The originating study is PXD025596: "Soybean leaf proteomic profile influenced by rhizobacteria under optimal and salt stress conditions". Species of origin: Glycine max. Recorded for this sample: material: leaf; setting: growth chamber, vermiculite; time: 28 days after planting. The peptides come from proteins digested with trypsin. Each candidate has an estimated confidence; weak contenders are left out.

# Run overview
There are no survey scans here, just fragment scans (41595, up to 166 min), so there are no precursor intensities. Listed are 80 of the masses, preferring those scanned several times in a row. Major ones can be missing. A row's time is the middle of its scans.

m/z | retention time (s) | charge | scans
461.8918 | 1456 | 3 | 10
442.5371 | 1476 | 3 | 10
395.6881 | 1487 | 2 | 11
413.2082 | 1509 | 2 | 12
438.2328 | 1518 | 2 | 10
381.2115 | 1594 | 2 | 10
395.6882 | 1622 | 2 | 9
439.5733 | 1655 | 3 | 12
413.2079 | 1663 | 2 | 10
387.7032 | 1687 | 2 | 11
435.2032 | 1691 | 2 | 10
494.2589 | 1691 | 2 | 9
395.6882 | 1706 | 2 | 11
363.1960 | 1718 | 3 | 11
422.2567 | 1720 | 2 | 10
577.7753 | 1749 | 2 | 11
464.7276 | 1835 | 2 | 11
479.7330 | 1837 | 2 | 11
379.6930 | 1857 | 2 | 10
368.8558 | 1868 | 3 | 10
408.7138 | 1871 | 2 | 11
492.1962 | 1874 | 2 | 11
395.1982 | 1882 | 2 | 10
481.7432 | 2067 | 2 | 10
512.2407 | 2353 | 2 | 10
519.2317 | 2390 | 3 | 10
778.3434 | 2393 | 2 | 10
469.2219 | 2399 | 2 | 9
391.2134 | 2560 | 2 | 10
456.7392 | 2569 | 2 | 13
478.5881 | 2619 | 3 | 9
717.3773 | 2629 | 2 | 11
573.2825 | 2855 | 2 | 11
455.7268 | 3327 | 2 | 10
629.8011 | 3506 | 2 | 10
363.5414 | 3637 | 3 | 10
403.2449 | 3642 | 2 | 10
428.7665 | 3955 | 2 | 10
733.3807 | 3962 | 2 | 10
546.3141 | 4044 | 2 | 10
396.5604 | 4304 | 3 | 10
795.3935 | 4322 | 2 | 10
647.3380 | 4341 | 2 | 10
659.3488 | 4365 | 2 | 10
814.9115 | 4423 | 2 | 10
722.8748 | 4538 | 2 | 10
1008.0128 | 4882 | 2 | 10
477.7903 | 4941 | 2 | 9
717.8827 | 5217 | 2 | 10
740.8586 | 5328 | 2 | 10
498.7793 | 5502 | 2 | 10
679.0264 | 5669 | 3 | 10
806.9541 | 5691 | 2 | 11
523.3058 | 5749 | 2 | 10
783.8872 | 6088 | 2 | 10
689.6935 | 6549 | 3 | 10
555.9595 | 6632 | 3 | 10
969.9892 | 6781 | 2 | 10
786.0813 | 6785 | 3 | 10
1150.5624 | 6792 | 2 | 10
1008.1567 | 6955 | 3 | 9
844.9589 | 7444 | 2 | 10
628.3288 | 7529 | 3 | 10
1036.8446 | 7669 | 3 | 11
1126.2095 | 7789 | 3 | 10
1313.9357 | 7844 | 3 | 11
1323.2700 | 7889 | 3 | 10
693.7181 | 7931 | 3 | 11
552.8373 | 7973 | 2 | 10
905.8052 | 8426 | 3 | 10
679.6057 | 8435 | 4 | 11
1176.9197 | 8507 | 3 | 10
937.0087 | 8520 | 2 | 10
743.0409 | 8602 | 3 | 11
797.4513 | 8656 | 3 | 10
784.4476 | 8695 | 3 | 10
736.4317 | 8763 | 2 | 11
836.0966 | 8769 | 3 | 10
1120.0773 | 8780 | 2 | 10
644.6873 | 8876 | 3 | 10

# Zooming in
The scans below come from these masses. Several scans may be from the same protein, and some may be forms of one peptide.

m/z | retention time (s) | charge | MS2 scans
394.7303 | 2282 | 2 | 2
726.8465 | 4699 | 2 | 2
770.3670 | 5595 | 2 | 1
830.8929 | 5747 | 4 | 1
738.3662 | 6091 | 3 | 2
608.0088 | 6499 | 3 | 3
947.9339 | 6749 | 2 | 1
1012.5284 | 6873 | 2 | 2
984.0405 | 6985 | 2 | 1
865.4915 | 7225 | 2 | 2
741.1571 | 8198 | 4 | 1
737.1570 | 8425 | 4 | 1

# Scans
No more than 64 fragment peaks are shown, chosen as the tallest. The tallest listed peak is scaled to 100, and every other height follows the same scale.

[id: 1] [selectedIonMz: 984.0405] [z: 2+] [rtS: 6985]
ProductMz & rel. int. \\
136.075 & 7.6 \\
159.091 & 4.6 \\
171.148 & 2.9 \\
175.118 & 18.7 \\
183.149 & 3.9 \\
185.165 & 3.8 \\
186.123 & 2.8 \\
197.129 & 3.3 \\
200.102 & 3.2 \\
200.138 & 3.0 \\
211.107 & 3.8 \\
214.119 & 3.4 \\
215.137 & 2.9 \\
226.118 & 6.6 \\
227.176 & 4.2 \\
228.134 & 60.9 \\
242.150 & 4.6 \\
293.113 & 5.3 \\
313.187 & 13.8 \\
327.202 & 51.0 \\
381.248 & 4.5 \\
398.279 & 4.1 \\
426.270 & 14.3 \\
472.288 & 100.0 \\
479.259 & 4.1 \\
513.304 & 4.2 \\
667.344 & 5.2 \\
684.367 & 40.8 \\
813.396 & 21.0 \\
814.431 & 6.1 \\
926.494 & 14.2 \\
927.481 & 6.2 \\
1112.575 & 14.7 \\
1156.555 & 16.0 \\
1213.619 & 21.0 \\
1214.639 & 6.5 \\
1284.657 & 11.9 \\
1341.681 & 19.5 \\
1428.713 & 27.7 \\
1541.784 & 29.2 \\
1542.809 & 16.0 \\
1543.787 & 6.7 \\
Candidate: LNVVLSGATWLEPDPISR
Confidence: 90%
What each peak is: imm W 159.091, y1 175.118, internal NV-CO 186.123, a2 200.138, b2-NH3 211.107, internal NV 214.119, b2 228.134, internal NVV 313.187, b3 327.202, a4 398.279, b4 426.270, y4 472.288, y6-NH3 667.344, y6 684.367, y8 926.494, y17 2+ 927.481, y9 1112.575, y10 1213.619, y11 1284.657, y12 1341.681, y13 1428.713, y14 1541.784

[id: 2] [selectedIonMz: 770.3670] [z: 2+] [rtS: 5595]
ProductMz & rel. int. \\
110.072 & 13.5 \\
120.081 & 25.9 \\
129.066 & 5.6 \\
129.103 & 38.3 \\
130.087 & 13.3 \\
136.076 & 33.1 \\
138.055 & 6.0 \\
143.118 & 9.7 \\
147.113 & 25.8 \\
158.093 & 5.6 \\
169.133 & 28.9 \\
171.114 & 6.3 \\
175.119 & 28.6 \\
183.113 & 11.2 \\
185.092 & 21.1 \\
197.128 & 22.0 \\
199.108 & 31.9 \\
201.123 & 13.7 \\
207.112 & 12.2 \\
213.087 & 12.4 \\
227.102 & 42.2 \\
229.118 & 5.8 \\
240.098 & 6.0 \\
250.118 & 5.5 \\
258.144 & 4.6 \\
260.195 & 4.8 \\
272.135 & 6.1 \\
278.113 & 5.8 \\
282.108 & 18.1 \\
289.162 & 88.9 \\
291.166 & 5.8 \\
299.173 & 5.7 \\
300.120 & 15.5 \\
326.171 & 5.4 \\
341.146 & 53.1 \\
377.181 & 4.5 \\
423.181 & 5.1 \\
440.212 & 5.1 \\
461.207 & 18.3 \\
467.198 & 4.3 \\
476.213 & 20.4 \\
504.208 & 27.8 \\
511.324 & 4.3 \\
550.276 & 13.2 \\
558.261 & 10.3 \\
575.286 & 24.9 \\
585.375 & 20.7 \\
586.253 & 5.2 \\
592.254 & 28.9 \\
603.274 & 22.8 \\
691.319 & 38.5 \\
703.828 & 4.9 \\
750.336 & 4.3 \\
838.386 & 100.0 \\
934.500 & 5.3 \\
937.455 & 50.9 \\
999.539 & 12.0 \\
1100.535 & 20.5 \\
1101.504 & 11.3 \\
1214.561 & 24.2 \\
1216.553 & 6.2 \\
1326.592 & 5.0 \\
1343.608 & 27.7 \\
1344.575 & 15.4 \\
Candidate: VPENYVFVMGDNR
Confidence: 99%
What each peak is: imm F 120.081, imm Y 136.076, y1-NH3 158.093, a2 169.133, y1 175.119, b2 197.128, internal PE-CO 199.108, internal PE 227.102, internal NY-CO 250.118, y2-NH3 272.135, internal NY 278.113, y2 289.162, b3 326.171, internal PEN 341.146, internal NYV 377.181, b4 440.212, y4 461.207, internal PENY 504.208, a5 575.286, b5-NH3 586.253, y5 592.254, b5 603.274, y6 691.319, y7 838.386, y8 937.455, y10 1214.561, y11-NH3 1326.592, y11 1343.608

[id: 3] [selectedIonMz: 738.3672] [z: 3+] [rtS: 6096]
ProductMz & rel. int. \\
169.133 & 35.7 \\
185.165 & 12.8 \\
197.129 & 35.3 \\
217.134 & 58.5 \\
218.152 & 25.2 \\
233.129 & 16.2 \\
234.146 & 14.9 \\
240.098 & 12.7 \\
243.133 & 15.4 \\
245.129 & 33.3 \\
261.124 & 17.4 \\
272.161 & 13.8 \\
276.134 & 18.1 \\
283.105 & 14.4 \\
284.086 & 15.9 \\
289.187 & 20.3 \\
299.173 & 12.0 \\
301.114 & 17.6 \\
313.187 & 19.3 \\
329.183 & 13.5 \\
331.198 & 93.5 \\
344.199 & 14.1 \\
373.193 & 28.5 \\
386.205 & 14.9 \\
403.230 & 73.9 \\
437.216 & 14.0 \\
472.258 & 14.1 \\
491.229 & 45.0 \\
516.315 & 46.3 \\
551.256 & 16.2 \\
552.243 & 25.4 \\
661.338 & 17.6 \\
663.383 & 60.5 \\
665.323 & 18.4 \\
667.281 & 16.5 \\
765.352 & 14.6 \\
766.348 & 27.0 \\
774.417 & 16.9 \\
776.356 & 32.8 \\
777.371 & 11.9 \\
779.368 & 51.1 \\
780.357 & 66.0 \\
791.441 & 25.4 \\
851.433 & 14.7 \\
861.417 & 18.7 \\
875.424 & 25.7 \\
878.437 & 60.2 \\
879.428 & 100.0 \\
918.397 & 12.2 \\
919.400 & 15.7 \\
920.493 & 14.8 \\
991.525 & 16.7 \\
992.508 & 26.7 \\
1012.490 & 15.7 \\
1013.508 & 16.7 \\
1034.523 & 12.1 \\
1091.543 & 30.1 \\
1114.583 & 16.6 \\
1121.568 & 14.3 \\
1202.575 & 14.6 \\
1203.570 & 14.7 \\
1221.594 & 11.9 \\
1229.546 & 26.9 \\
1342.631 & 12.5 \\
Candidate: VPFQSLQALGC[+57.0215]HVDAVC[+57.0215]PSK
Confidence: 99%
What each peak is: a2 169.133, b2 197.129, y2 234.146, y3-H2O 313.187, internal QSL 329.183, y3 331.198, b3 344.199, b4 472.258, y4 491.229, y6 661.338, y7 776.356, y8 875.424, y9 1012.490, y11 1229.546, y12 1342.631

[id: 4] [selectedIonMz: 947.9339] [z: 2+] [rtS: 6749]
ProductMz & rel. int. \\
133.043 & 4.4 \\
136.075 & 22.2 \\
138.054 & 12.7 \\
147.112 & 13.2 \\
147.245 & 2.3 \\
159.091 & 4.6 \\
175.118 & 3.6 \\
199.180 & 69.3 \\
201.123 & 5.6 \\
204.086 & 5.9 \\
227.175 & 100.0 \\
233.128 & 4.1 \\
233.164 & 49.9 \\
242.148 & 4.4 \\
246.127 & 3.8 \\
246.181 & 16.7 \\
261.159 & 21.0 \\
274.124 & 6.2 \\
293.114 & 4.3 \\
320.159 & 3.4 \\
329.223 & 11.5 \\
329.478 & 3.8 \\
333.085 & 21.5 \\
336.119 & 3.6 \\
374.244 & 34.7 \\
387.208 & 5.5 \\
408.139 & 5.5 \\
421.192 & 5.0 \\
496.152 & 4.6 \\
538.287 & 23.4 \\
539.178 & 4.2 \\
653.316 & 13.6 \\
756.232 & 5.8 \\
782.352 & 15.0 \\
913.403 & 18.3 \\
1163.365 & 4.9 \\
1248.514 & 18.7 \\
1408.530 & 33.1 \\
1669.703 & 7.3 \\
Candidate: ILFIC[+57.0215]GDYMEDYEVK
Confidence: 99%
What each peak is: imm C(cam) 133.043, imm Y 136.075, y1 147.112, a2 199.180, b2 227.175, internal LF-CO 233.164, internal IC[+57.0215]-CO 246.127, y2 246.181, internal LF 261.159, internal IC[+57.0215] 274.124, internal YE 293.114, internal C[+57.0215]GD 333.085, internal GDY 336.119, b3 374.244, internal EDY 408.139, internal FIC[+57.0215] 421.192, internal C[+57.0215]GDY 496.152, y4 538.287, internal DYME 539.178, y5 653.316, y6 782.352, y7 913.403, y10 1248.514, y11 1408.530

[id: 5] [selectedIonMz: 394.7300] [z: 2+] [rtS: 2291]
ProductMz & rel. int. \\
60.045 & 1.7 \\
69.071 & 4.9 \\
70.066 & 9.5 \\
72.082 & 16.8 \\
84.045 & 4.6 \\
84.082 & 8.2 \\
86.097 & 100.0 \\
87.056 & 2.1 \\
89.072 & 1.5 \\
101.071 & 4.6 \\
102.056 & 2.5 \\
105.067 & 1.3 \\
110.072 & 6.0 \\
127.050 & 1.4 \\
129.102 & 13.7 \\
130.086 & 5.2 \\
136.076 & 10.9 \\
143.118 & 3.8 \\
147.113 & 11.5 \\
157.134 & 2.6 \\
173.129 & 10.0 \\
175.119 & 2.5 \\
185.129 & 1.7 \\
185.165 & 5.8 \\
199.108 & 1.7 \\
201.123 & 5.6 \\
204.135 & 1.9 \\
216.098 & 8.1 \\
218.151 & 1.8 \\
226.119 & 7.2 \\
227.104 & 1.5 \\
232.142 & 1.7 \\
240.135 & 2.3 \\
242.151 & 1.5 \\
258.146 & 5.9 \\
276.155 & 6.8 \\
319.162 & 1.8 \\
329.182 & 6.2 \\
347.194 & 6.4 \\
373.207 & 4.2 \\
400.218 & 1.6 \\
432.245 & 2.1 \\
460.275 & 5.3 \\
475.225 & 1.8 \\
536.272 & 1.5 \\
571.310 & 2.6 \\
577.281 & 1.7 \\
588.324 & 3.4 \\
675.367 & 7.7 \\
Candidate: ISQLAEK
Confidence: 90%
What each peak is: imm S 60.045, imm E-H2O 84.045, imm K-NH3 84.082, imm L/I 86.097, imm Q 101.071, imm E 102.056, y1-H2O 129.102, y1-NH3 130.086, y1 147.113, internal LA-CO 157.134, a2 173.129, internal LA 185.129, b2 201.123, internal SQ 216.098, internal QL 242.151, y2-H2O 258.146, y2 276.155, b3 329.182, y3 347.194, internal SQLA 400.218, y4 460.275, y5-NH3 571.310, y6 675.367

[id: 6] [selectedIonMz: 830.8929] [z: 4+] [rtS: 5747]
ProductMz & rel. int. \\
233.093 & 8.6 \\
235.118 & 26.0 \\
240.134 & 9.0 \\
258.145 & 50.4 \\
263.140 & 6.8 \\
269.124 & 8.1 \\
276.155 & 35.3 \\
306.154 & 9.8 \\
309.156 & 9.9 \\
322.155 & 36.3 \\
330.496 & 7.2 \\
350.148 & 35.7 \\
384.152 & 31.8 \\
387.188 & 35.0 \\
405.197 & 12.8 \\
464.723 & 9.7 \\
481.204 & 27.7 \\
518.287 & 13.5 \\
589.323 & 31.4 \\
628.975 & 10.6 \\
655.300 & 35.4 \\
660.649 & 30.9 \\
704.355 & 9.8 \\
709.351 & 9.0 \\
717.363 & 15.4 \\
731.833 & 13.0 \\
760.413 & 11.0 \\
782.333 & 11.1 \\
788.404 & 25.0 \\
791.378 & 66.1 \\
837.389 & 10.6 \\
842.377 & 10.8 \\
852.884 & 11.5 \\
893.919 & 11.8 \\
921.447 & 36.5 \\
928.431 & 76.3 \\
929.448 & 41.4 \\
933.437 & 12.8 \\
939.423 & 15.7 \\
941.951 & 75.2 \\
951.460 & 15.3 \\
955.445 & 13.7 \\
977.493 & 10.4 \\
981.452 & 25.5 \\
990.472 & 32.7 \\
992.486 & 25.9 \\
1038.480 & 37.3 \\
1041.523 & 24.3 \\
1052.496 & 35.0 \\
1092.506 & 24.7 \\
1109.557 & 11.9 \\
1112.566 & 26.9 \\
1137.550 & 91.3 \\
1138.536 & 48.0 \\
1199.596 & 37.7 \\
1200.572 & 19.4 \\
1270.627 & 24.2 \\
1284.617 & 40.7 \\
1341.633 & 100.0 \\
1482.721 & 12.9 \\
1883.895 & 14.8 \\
Candidate: YWAPHPQTGVFGPPGGGDQTASAIHSDALEEK
Confidence: 99%
What each peak is: internal PH 235.118, y2-H2O 258.145, internal PGGG 269.124, y2 276.155, internal GPPG 309.156, a2 322.155, b2 350.148, internal PGGGD 384.152, y3-H2O 387.188, y3 405.197, y8 2+ 464.723, internal PPGGGD 481.204, y4 518.287, y5 589.323, b5 655.300, y20 3+ 660.649, y6 704.355, y7 791.378, y8 928.431, y19-NH3 2+ 933.437, y19 2+ 941.951, b8 981.452, y20 2+ 990.472, b9 1038.480, y9 1041.523, b21-H2O 2+ 1052.496, y22 2+ 1092.506, a10 1109.557, y10 1112.566, b10 1137.550, y11 1199.596, y12 1270.627, b11 1284.617, b12 1341.633, y14-NH3 1482.721

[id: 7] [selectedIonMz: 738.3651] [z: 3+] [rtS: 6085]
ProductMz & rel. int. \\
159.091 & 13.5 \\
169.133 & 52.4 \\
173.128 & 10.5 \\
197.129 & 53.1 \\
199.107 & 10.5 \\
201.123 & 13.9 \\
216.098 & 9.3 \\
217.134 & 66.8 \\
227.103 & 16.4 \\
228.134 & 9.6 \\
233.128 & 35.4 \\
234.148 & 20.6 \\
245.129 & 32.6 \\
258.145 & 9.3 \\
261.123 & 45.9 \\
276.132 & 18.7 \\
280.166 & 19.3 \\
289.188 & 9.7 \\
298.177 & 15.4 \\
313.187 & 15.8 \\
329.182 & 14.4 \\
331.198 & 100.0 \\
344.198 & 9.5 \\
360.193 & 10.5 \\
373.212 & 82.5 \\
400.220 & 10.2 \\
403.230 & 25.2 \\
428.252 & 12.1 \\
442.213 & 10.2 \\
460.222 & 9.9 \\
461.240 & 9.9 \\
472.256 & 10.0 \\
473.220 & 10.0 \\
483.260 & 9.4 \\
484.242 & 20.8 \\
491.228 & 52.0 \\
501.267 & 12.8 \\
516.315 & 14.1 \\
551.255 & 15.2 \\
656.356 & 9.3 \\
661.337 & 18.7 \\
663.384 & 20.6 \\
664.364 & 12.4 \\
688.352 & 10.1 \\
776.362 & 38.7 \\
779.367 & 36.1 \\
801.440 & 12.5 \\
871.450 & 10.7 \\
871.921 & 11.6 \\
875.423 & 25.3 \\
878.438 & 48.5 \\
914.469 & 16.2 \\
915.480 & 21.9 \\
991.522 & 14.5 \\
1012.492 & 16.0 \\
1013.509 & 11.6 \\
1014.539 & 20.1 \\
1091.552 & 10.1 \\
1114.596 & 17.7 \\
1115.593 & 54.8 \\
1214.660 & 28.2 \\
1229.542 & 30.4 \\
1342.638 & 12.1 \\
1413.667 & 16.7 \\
Same precursor as scan 3 and at about the same time. The peaks in common include scan 3's y3, y4, y6, y7, y8, y9, y11 and y12.
Candidate: VPFQSLQALGC[+57.0215]HVDAVC[+57.0215]PSK
Confidence: 99%
What each peak is: a2 169.133, b2 197.129, y2 234.148, y3-H2O 313.187, internal QSL 329.182, y3 331.198, b3 344.198, internal SLQA 400.220, internal PFQS 460.222, b4 472.256, y4-H2O 473.220, y4 491.228, y6 661.337, y7 776.362, y8 875.423, y9 1012.492, y11 1229.542, y12 1342.638, y13 1413.667
Probably co-isolated: YPVTVNLWQPEK [z=2] - b2 261.123, b3 360.193, b4 461.240, y4 501.267, y7 914.469, y9 1114.596

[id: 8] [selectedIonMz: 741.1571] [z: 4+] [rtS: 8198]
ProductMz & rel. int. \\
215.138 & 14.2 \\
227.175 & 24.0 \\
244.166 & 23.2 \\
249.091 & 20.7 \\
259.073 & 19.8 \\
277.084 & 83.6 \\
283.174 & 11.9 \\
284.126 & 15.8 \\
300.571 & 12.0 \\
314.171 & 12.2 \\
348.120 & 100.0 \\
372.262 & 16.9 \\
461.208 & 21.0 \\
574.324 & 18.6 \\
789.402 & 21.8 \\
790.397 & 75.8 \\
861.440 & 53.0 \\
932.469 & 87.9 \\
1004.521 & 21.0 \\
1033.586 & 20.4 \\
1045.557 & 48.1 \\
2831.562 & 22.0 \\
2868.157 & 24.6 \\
Candidate: M[+15.9949]EALLSQNIHPVDILLLLAASESDKPK
Confidence: 90%
What each peak is: internal LL 227.175, y2 244.166, a2 249.091, b2-H2O 259.073, b2 277.084, b3-CH4SO 284.126, internal EAL 314.171, b3 348.120, y3 372.262, b4 461.208, y5 574.324, b14 2+ 789.402, y7 790.397, y8 861.440, y9 932.469, y10 1045.557

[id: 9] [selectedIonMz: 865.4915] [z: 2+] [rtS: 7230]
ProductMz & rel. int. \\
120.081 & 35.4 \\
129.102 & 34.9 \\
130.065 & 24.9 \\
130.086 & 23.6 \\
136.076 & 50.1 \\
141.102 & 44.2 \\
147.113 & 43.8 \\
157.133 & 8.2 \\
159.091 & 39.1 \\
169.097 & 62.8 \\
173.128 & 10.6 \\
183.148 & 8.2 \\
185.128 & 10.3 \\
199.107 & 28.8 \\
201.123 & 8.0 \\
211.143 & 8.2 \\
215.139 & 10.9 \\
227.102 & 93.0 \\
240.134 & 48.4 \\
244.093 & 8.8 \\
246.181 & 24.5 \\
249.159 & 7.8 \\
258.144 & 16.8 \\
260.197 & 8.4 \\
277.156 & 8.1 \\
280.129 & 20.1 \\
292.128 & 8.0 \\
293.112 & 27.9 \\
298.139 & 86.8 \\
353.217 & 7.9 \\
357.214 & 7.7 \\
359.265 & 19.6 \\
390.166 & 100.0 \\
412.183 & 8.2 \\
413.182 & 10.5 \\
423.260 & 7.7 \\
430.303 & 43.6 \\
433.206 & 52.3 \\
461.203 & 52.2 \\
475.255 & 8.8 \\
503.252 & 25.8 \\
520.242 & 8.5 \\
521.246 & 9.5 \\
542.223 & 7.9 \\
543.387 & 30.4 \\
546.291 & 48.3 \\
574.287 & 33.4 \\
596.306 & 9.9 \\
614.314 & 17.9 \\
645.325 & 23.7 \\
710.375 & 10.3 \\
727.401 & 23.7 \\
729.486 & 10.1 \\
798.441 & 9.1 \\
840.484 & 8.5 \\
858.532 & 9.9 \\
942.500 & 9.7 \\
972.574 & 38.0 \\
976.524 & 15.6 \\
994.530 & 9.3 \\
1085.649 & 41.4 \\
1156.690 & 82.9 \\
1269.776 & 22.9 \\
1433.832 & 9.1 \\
Candidate: APEYLALNESVIALVK
Confidence: 99%
What each peak is: y1-H2O 129.102, y1-NH3 130.086, imm Y 136.076, a2 141.102, y1 147.113, internal LA-CO 157.133, b2 169.097, internal LA 185.128, internal PE-CO 199.107, internal PE 227.102, internal NE 244.093, y2 246.181, internal YL-CO 249.159, internal YL 277.156, b3-H2O 280.129, internal EY 293.112, b3 298.139, y3 359.265, internal PEY 390.166, y4 430.303, a4 433.206, b4 461.203, internal PEYL 503.252, y5 543.387, a5 546.291, b5 574.287, b6 645.325, y7 729.486, y8 858.532, y9 972.574, y10 1085.649, y11 1156.690, y12 1269.776
Probably co-isolated: GTVVVGGSHSIPEWEISGFVEYIK [z=3] - b3 258.144, y2 260.197, b4 357.214, y3 423.260, y6 798.441, b11 994.530

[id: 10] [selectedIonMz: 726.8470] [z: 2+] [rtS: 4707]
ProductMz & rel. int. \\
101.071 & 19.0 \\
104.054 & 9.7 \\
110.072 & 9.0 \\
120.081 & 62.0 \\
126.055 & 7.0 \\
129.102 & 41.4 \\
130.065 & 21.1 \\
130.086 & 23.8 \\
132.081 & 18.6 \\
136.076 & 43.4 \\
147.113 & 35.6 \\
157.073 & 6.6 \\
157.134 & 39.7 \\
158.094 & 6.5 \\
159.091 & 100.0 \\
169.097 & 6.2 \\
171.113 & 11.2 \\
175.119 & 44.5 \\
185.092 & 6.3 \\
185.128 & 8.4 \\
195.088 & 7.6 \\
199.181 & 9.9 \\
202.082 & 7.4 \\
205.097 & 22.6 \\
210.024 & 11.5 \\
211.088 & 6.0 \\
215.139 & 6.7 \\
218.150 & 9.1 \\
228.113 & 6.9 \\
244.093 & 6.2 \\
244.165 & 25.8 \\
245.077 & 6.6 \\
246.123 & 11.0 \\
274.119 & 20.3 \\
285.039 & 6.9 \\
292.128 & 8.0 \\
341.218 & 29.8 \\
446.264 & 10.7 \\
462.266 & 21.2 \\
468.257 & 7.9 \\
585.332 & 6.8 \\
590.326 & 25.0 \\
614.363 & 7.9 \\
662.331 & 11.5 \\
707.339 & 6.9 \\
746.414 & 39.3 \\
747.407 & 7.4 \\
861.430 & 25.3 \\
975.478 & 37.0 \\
Candidate: FGSWNDGVQSTVR
Confidence: 99%
What each peak is: imm Q 101.071, imm F 120.081, y1-NH3 158.094, imm W 159.091, y1 175.119, b2 205.097, b3-H2O 274.119, b3 292.128, y4 462.266, y5 590.326, y7 746.414, y8 861.430, y9 975.478

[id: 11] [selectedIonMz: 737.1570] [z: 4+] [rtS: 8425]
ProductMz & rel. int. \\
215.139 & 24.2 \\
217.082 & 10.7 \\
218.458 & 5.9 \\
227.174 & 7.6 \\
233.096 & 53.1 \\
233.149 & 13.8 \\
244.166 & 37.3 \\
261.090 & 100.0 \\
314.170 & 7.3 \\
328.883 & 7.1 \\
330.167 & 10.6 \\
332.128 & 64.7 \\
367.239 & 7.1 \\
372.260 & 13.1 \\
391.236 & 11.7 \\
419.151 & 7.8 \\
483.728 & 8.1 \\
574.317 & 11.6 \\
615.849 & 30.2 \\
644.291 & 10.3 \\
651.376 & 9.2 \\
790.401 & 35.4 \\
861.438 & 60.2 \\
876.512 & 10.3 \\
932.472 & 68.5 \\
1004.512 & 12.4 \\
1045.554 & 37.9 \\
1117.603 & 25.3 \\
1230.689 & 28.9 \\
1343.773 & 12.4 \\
Against scan 8, this peptide measures about 16.00 Da lighter. The peaks in common include scan 8's y2, y3, y5, y7, y8, y9 and y10. Shifted by that mass: that scan's b2 to 261.090, b3 to 332.128.
Candidate: MEALLSQNIHPVDILLLLAASESDKPK
Confidence: 90%
What each peak is: internal SE 217.082, internal LL 227.174, a2 233.096, y2 244.166, b2 261.090, internal EAL 314.170, b3 332.128, y3 372.260, y5 574.317, y7 790.401, y8 861.438, y9 932.472, y10 1045.554

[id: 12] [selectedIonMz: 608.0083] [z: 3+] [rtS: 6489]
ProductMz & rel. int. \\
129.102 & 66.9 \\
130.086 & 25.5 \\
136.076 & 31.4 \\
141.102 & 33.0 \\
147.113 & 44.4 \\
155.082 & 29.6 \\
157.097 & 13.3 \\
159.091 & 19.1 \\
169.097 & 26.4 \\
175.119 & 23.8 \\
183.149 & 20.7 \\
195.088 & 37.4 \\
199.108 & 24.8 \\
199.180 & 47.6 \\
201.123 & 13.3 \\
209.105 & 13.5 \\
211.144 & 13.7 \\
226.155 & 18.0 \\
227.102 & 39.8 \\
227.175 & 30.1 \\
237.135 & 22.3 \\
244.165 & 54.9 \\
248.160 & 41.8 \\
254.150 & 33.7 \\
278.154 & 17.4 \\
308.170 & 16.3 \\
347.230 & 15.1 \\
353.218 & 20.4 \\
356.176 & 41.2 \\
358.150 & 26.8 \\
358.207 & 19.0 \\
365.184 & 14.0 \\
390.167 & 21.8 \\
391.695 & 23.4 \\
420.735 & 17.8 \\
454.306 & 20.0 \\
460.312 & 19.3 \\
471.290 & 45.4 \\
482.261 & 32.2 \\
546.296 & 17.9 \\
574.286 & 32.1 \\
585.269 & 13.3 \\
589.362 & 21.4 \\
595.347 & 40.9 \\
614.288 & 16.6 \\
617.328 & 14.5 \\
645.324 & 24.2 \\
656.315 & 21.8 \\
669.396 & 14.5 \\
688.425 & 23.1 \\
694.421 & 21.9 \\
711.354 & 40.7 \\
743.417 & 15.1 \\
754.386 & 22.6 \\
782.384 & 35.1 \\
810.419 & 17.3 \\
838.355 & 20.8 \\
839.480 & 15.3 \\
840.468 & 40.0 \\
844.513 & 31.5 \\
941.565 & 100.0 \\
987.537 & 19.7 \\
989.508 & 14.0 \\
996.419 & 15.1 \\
Candidate: APEYLAHVPGVVELVTK
Confidence: 99%
What each peak is: y1-H2O 129.102, y1-NH3 130.086, imm Y 136.076, a2 141.102, y1 147.113, b2 169.097, y2 248.160, internal VPG 254.150, internal AHV 308.170, y3 347.230, internal VPGV 353.218, internal PEY 390.167, b7 2+ 391.695, y4 460.312, y9 2+ 471.290, internal PGVVE 482.261, a5 546.296, b5 574.286, internal PGVVEL 595.347, a6 617.328, b6 645.324, y6 688.425, a7 754.386, b7 782.384, y8 844.513, y9 941.565

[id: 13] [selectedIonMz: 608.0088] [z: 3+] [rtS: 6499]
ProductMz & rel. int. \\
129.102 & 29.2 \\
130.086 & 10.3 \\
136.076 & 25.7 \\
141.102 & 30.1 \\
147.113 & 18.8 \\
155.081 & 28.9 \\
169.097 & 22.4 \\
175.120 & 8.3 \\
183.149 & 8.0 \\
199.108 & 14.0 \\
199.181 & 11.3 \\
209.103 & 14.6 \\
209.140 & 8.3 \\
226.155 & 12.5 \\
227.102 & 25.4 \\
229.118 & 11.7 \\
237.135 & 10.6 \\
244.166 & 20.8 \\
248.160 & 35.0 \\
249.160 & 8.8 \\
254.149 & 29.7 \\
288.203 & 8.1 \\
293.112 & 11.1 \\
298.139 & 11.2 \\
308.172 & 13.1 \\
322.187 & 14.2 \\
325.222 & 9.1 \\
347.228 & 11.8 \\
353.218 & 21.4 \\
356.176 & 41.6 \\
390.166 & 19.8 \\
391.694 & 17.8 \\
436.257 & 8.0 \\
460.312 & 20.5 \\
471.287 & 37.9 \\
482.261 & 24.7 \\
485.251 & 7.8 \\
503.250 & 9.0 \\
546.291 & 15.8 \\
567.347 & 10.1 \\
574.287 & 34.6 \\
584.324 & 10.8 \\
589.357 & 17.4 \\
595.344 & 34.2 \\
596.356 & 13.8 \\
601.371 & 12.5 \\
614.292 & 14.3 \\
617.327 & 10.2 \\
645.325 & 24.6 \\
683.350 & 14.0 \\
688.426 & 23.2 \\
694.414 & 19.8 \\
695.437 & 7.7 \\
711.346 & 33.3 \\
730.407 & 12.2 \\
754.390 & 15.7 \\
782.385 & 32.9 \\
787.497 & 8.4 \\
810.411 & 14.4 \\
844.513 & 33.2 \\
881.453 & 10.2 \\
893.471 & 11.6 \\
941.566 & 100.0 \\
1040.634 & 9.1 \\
Same precursor as scan 12 and at about the same time. Recurring here: that scan's y1, y2, y3, y4, y6, y8, y9 and y9 2+.
Candidate: APEYLAHVPGVVELVTK
Confidence: 99%
What each peak is: y1-H2O 129.102, y1-NH3 130.086, imm Y 136.076, a2 141.102, y1 147.113, internal PG 155.081, b2 169.097, internal PE-CO 199.108, internal AH 209.103, internal HV-CO 209.140, internal PE 227.102, internal VE 229.118, internal HV 237.135, y2 248.160, internal VPG 254.149, internal EY 293.112, b3 298.139, internal AHV 308.172, internal LAH 322.187, y3 347.228, internal VPGV 353.218, internal PEY 390.166, b7 2+ 391.694, y4 460.312, y9 2+ 471.287, internal PGVVE 482.261, internal YLAH 485.251, internal PEYL 503.250, a5 546.291, b5 574.287, y5 589.357, internal PGVVEL 595.344, a6 617.327, b6 645.325, y6 688.426, internal PEYLAH 711.346, a7 754.390, b7 782.385, y7 787.497, y8 844.513, b8 881.453, y9 941.566, y10 1040.634

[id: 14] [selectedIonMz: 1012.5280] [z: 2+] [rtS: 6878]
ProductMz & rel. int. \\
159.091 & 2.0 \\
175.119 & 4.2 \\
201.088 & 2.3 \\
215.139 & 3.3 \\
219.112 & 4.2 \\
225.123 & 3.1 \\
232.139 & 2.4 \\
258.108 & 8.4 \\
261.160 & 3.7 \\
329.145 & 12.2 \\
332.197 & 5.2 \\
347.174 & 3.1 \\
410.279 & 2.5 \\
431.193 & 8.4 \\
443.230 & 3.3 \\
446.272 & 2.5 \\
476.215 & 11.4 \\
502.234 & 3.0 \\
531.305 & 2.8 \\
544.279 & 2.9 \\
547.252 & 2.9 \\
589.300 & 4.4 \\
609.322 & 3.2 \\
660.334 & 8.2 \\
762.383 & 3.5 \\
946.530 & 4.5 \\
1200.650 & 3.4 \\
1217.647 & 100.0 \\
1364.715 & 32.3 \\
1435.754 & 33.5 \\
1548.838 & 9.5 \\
Candidate: GAEAFLAFPSSASASAITLGR
Confidence: 99%
What each peak is: y1 175.119, internal AE 201.088, internal IT 215.139, internal AF 219.112, y2 232.139, b3 258.108, internal FL 261.160, b4 329.145, internal AFL 332.197, y4 446.272, b5 476.215, b6 589.300, y13 2+ 609.322, b7 660.334, y10 946.530, y13 1217.647, y14 1364.715, y15 1435.754, y16 1548.838

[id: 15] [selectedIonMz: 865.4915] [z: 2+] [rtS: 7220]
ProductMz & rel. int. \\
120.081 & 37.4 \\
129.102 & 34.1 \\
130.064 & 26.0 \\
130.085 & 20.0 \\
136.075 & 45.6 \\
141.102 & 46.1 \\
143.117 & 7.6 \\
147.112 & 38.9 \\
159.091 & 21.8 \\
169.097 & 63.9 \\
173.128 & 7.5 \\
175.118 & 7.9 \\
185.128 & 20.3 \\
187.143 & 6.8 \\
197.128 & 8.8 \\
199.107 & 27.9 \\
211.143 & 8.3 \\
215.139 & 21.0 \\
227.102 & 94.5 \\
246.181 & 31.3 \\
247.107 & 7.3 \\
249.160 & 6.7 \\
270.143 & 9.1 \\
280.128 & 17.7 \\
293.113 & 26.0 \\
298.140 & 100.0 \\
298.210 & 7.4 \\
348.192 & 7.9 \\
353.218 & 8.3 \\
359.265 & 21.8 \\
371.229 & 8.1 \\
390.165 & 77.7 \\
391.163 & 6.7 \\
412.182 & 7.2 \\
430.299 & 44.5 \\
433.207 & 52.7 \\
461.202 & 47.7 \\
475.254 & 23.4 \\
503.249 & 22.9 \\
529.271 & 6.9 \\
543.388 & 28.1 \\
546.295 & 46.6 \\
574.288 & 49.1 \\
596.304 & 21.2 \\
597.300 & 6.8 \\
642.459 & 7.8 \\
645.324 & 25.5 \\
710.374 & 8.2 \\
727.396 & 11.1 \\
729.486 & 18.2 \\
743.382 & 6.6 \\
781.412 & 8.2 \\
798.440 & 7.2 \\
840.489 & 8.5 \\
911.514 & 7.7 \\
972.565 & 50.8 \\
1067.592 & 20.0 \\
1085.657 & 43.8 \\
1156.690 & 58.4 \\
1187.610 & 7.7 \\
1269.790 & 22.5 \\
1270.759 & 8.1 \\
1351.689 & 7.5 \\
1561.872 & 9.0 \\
The same precursor as scan 9 and at about the same time. Recurring here: that scan's y3, y4, y5, y7, y9, y10, y11 and y12.
Candidate: APEYLALNESVIALVK
Confidence: 99%
What each peak is: y1-H2O 129.102, y1-NH3 130.085, imm Y 136.075, a2 141.102, y1 147.112, b2 169.097, internal LA 185.128, internal PE-CO 199.107, internal PE 227.102, y2 246.181, a3 270.143, b3-H2O 280.128, internal EY 293.113, b3 298.140, internal LAL 298.210, internal YLA 348.192, y3 359.265, internal SVIA 371.229, internal PEY 390.165, y4 430.299, a4 433.207, b4 461.202, internal PEYL 503.249, y5 543.388, a5 546.295, b5 574.288, y6 642.459, b6 645.324, y7 729.486, y9 972.565, y10 1085.657, y11 1156.690, y12 1269.790, y14 1561.872

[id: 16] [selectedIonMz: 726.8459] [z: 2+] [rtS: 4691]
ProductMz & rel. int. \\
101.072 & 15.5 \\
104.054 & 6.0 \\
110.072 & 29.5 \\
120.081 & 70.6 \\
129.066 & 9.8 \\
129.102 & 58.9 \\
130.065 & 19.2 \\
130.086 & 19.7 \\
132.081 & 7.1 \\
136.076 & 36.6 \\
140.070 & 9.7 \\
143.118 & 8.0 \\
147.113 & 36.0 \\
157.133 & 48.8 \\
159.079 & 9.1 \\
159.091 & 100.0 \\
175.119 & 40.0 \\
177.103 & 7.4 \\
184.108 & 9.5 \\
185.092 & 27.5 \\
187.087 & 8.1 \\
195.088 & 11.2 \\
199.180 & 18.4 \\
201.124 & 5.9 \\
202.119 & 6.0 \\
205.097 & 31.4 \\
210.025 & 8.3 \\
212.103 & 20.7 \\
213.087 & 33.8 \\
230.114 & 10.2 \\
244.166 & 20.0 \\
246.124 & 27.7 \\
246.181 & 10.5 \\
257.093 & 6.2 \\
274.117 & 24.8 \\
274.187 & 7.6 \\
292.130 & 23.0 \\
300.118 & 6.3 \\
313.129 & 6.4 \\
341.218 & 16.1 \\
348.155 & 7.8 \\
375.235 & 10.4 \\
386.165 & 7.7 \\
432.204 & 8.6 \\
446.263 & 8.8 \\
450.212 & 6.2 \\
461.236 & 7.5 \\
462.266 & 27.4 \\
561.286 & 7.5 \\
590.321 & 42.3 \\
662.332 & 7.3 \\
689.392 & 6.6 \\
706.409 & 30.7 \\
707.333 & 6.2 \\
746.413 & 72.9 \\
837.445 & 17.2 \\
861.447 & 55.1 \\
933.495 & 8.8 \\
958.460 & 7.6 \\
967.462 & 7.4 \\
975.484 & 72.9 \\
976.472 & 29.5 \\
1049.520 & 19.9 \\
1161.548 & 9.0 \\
Same precursor as scan 10 and at about the same time. Recurring here: scan 10's b2, b3, y1, y4, y5, y7, y8 and y9.
Candidate: FGSWNDGVQSTVR
Confidence: 99%
What each peak is: imm Q 101.072, imm F 120.081, imm W 159.091, y1 175.119, a2 177.103, b2-H2O 187.087, internal TV 201.124, b2 205.097, b3-H2O 274.117, y2 274.187, b3 292.130, y3 375.235, internal NDGV 386.165, y4 462.266, y5 590.321, y6 689.392, y7 746.413, y8 861.447, y9-NH3 958.460, y9 975.484, y10 1161.548

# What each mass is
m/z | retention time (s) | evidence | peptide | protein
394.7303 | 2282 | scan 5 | ISQLAEK | -
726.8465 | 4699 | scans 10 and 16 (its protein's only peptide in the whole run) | FGSWNDGVQSTVR | Activator of Hsp90 ATPase AHSA1-like N-terminal domain-containing protein (I1N9A4) (rests on one peptide)
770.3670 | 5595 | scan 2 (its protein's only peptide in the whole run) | VPENYVFVMGDNR | signal peptidase I (I1KQ16) (rests on one peptide)
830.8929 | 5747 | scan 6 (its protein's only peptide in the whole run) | YWAPHPQTGVFGPPGGGDQTASAIHSDALEEK | Late embryogenesis abundant protein (I1LG31) (rests on one peptide)
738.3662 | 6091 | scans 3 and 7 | VPFQSLQALGC[+57.0215]HVDAVC[+57.0215]PSK | DJ-1/PfpI domain-containing protein (I1MZJ8)
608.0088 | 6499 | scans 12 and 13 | APEYLAHVPGVVELVTK | DJ-1/PfpI domain-containing protein (I1MZJ8)
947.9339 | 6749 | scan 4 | ILFIC[+57.0215]GDYMEDYEVK | DJ-1/PfpI domain-containing protein (I1MZJ8)
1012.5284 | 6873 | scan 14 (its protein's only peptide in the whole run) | GAEAFLAFPSSASASAITLGR | AIR12 (rests on one peptide)
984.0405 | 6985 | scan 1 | LNVVLSGATWLEPDPISR | DJ-1/PfpI domain-containing protein (I1MZJ8)
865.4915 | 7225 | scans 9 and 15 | APEYLALNESVIALVK | DJ-1/PfpI domain-containing protein (I1MZJ8)
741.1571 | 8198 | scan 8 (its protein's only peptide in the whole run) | M[+15.9949]EALLSQNIHPVDILLLLAASESDKPK | Protein LHCP TRANSLOCATION DEFECT (C6SYF4) (rests on one peptide)
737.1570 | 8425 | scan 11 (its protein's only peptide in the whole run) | MEALLSQNIHPVDILLLLAASESDKPK | Protein LHCP TRANSLOCATION DEFECT (C6SYF4) (rests on one peptide)

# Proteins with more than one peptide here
- Scans 1, 3, 4, 7, 9, 12, 13 and 15: 5 peptides of DJ-1/PfpI domain-containing protein (LOC100791599, I1MZJ8). These scans cover residues 91-107, 199-233, 284-299 and 337-354 of its 387 residues.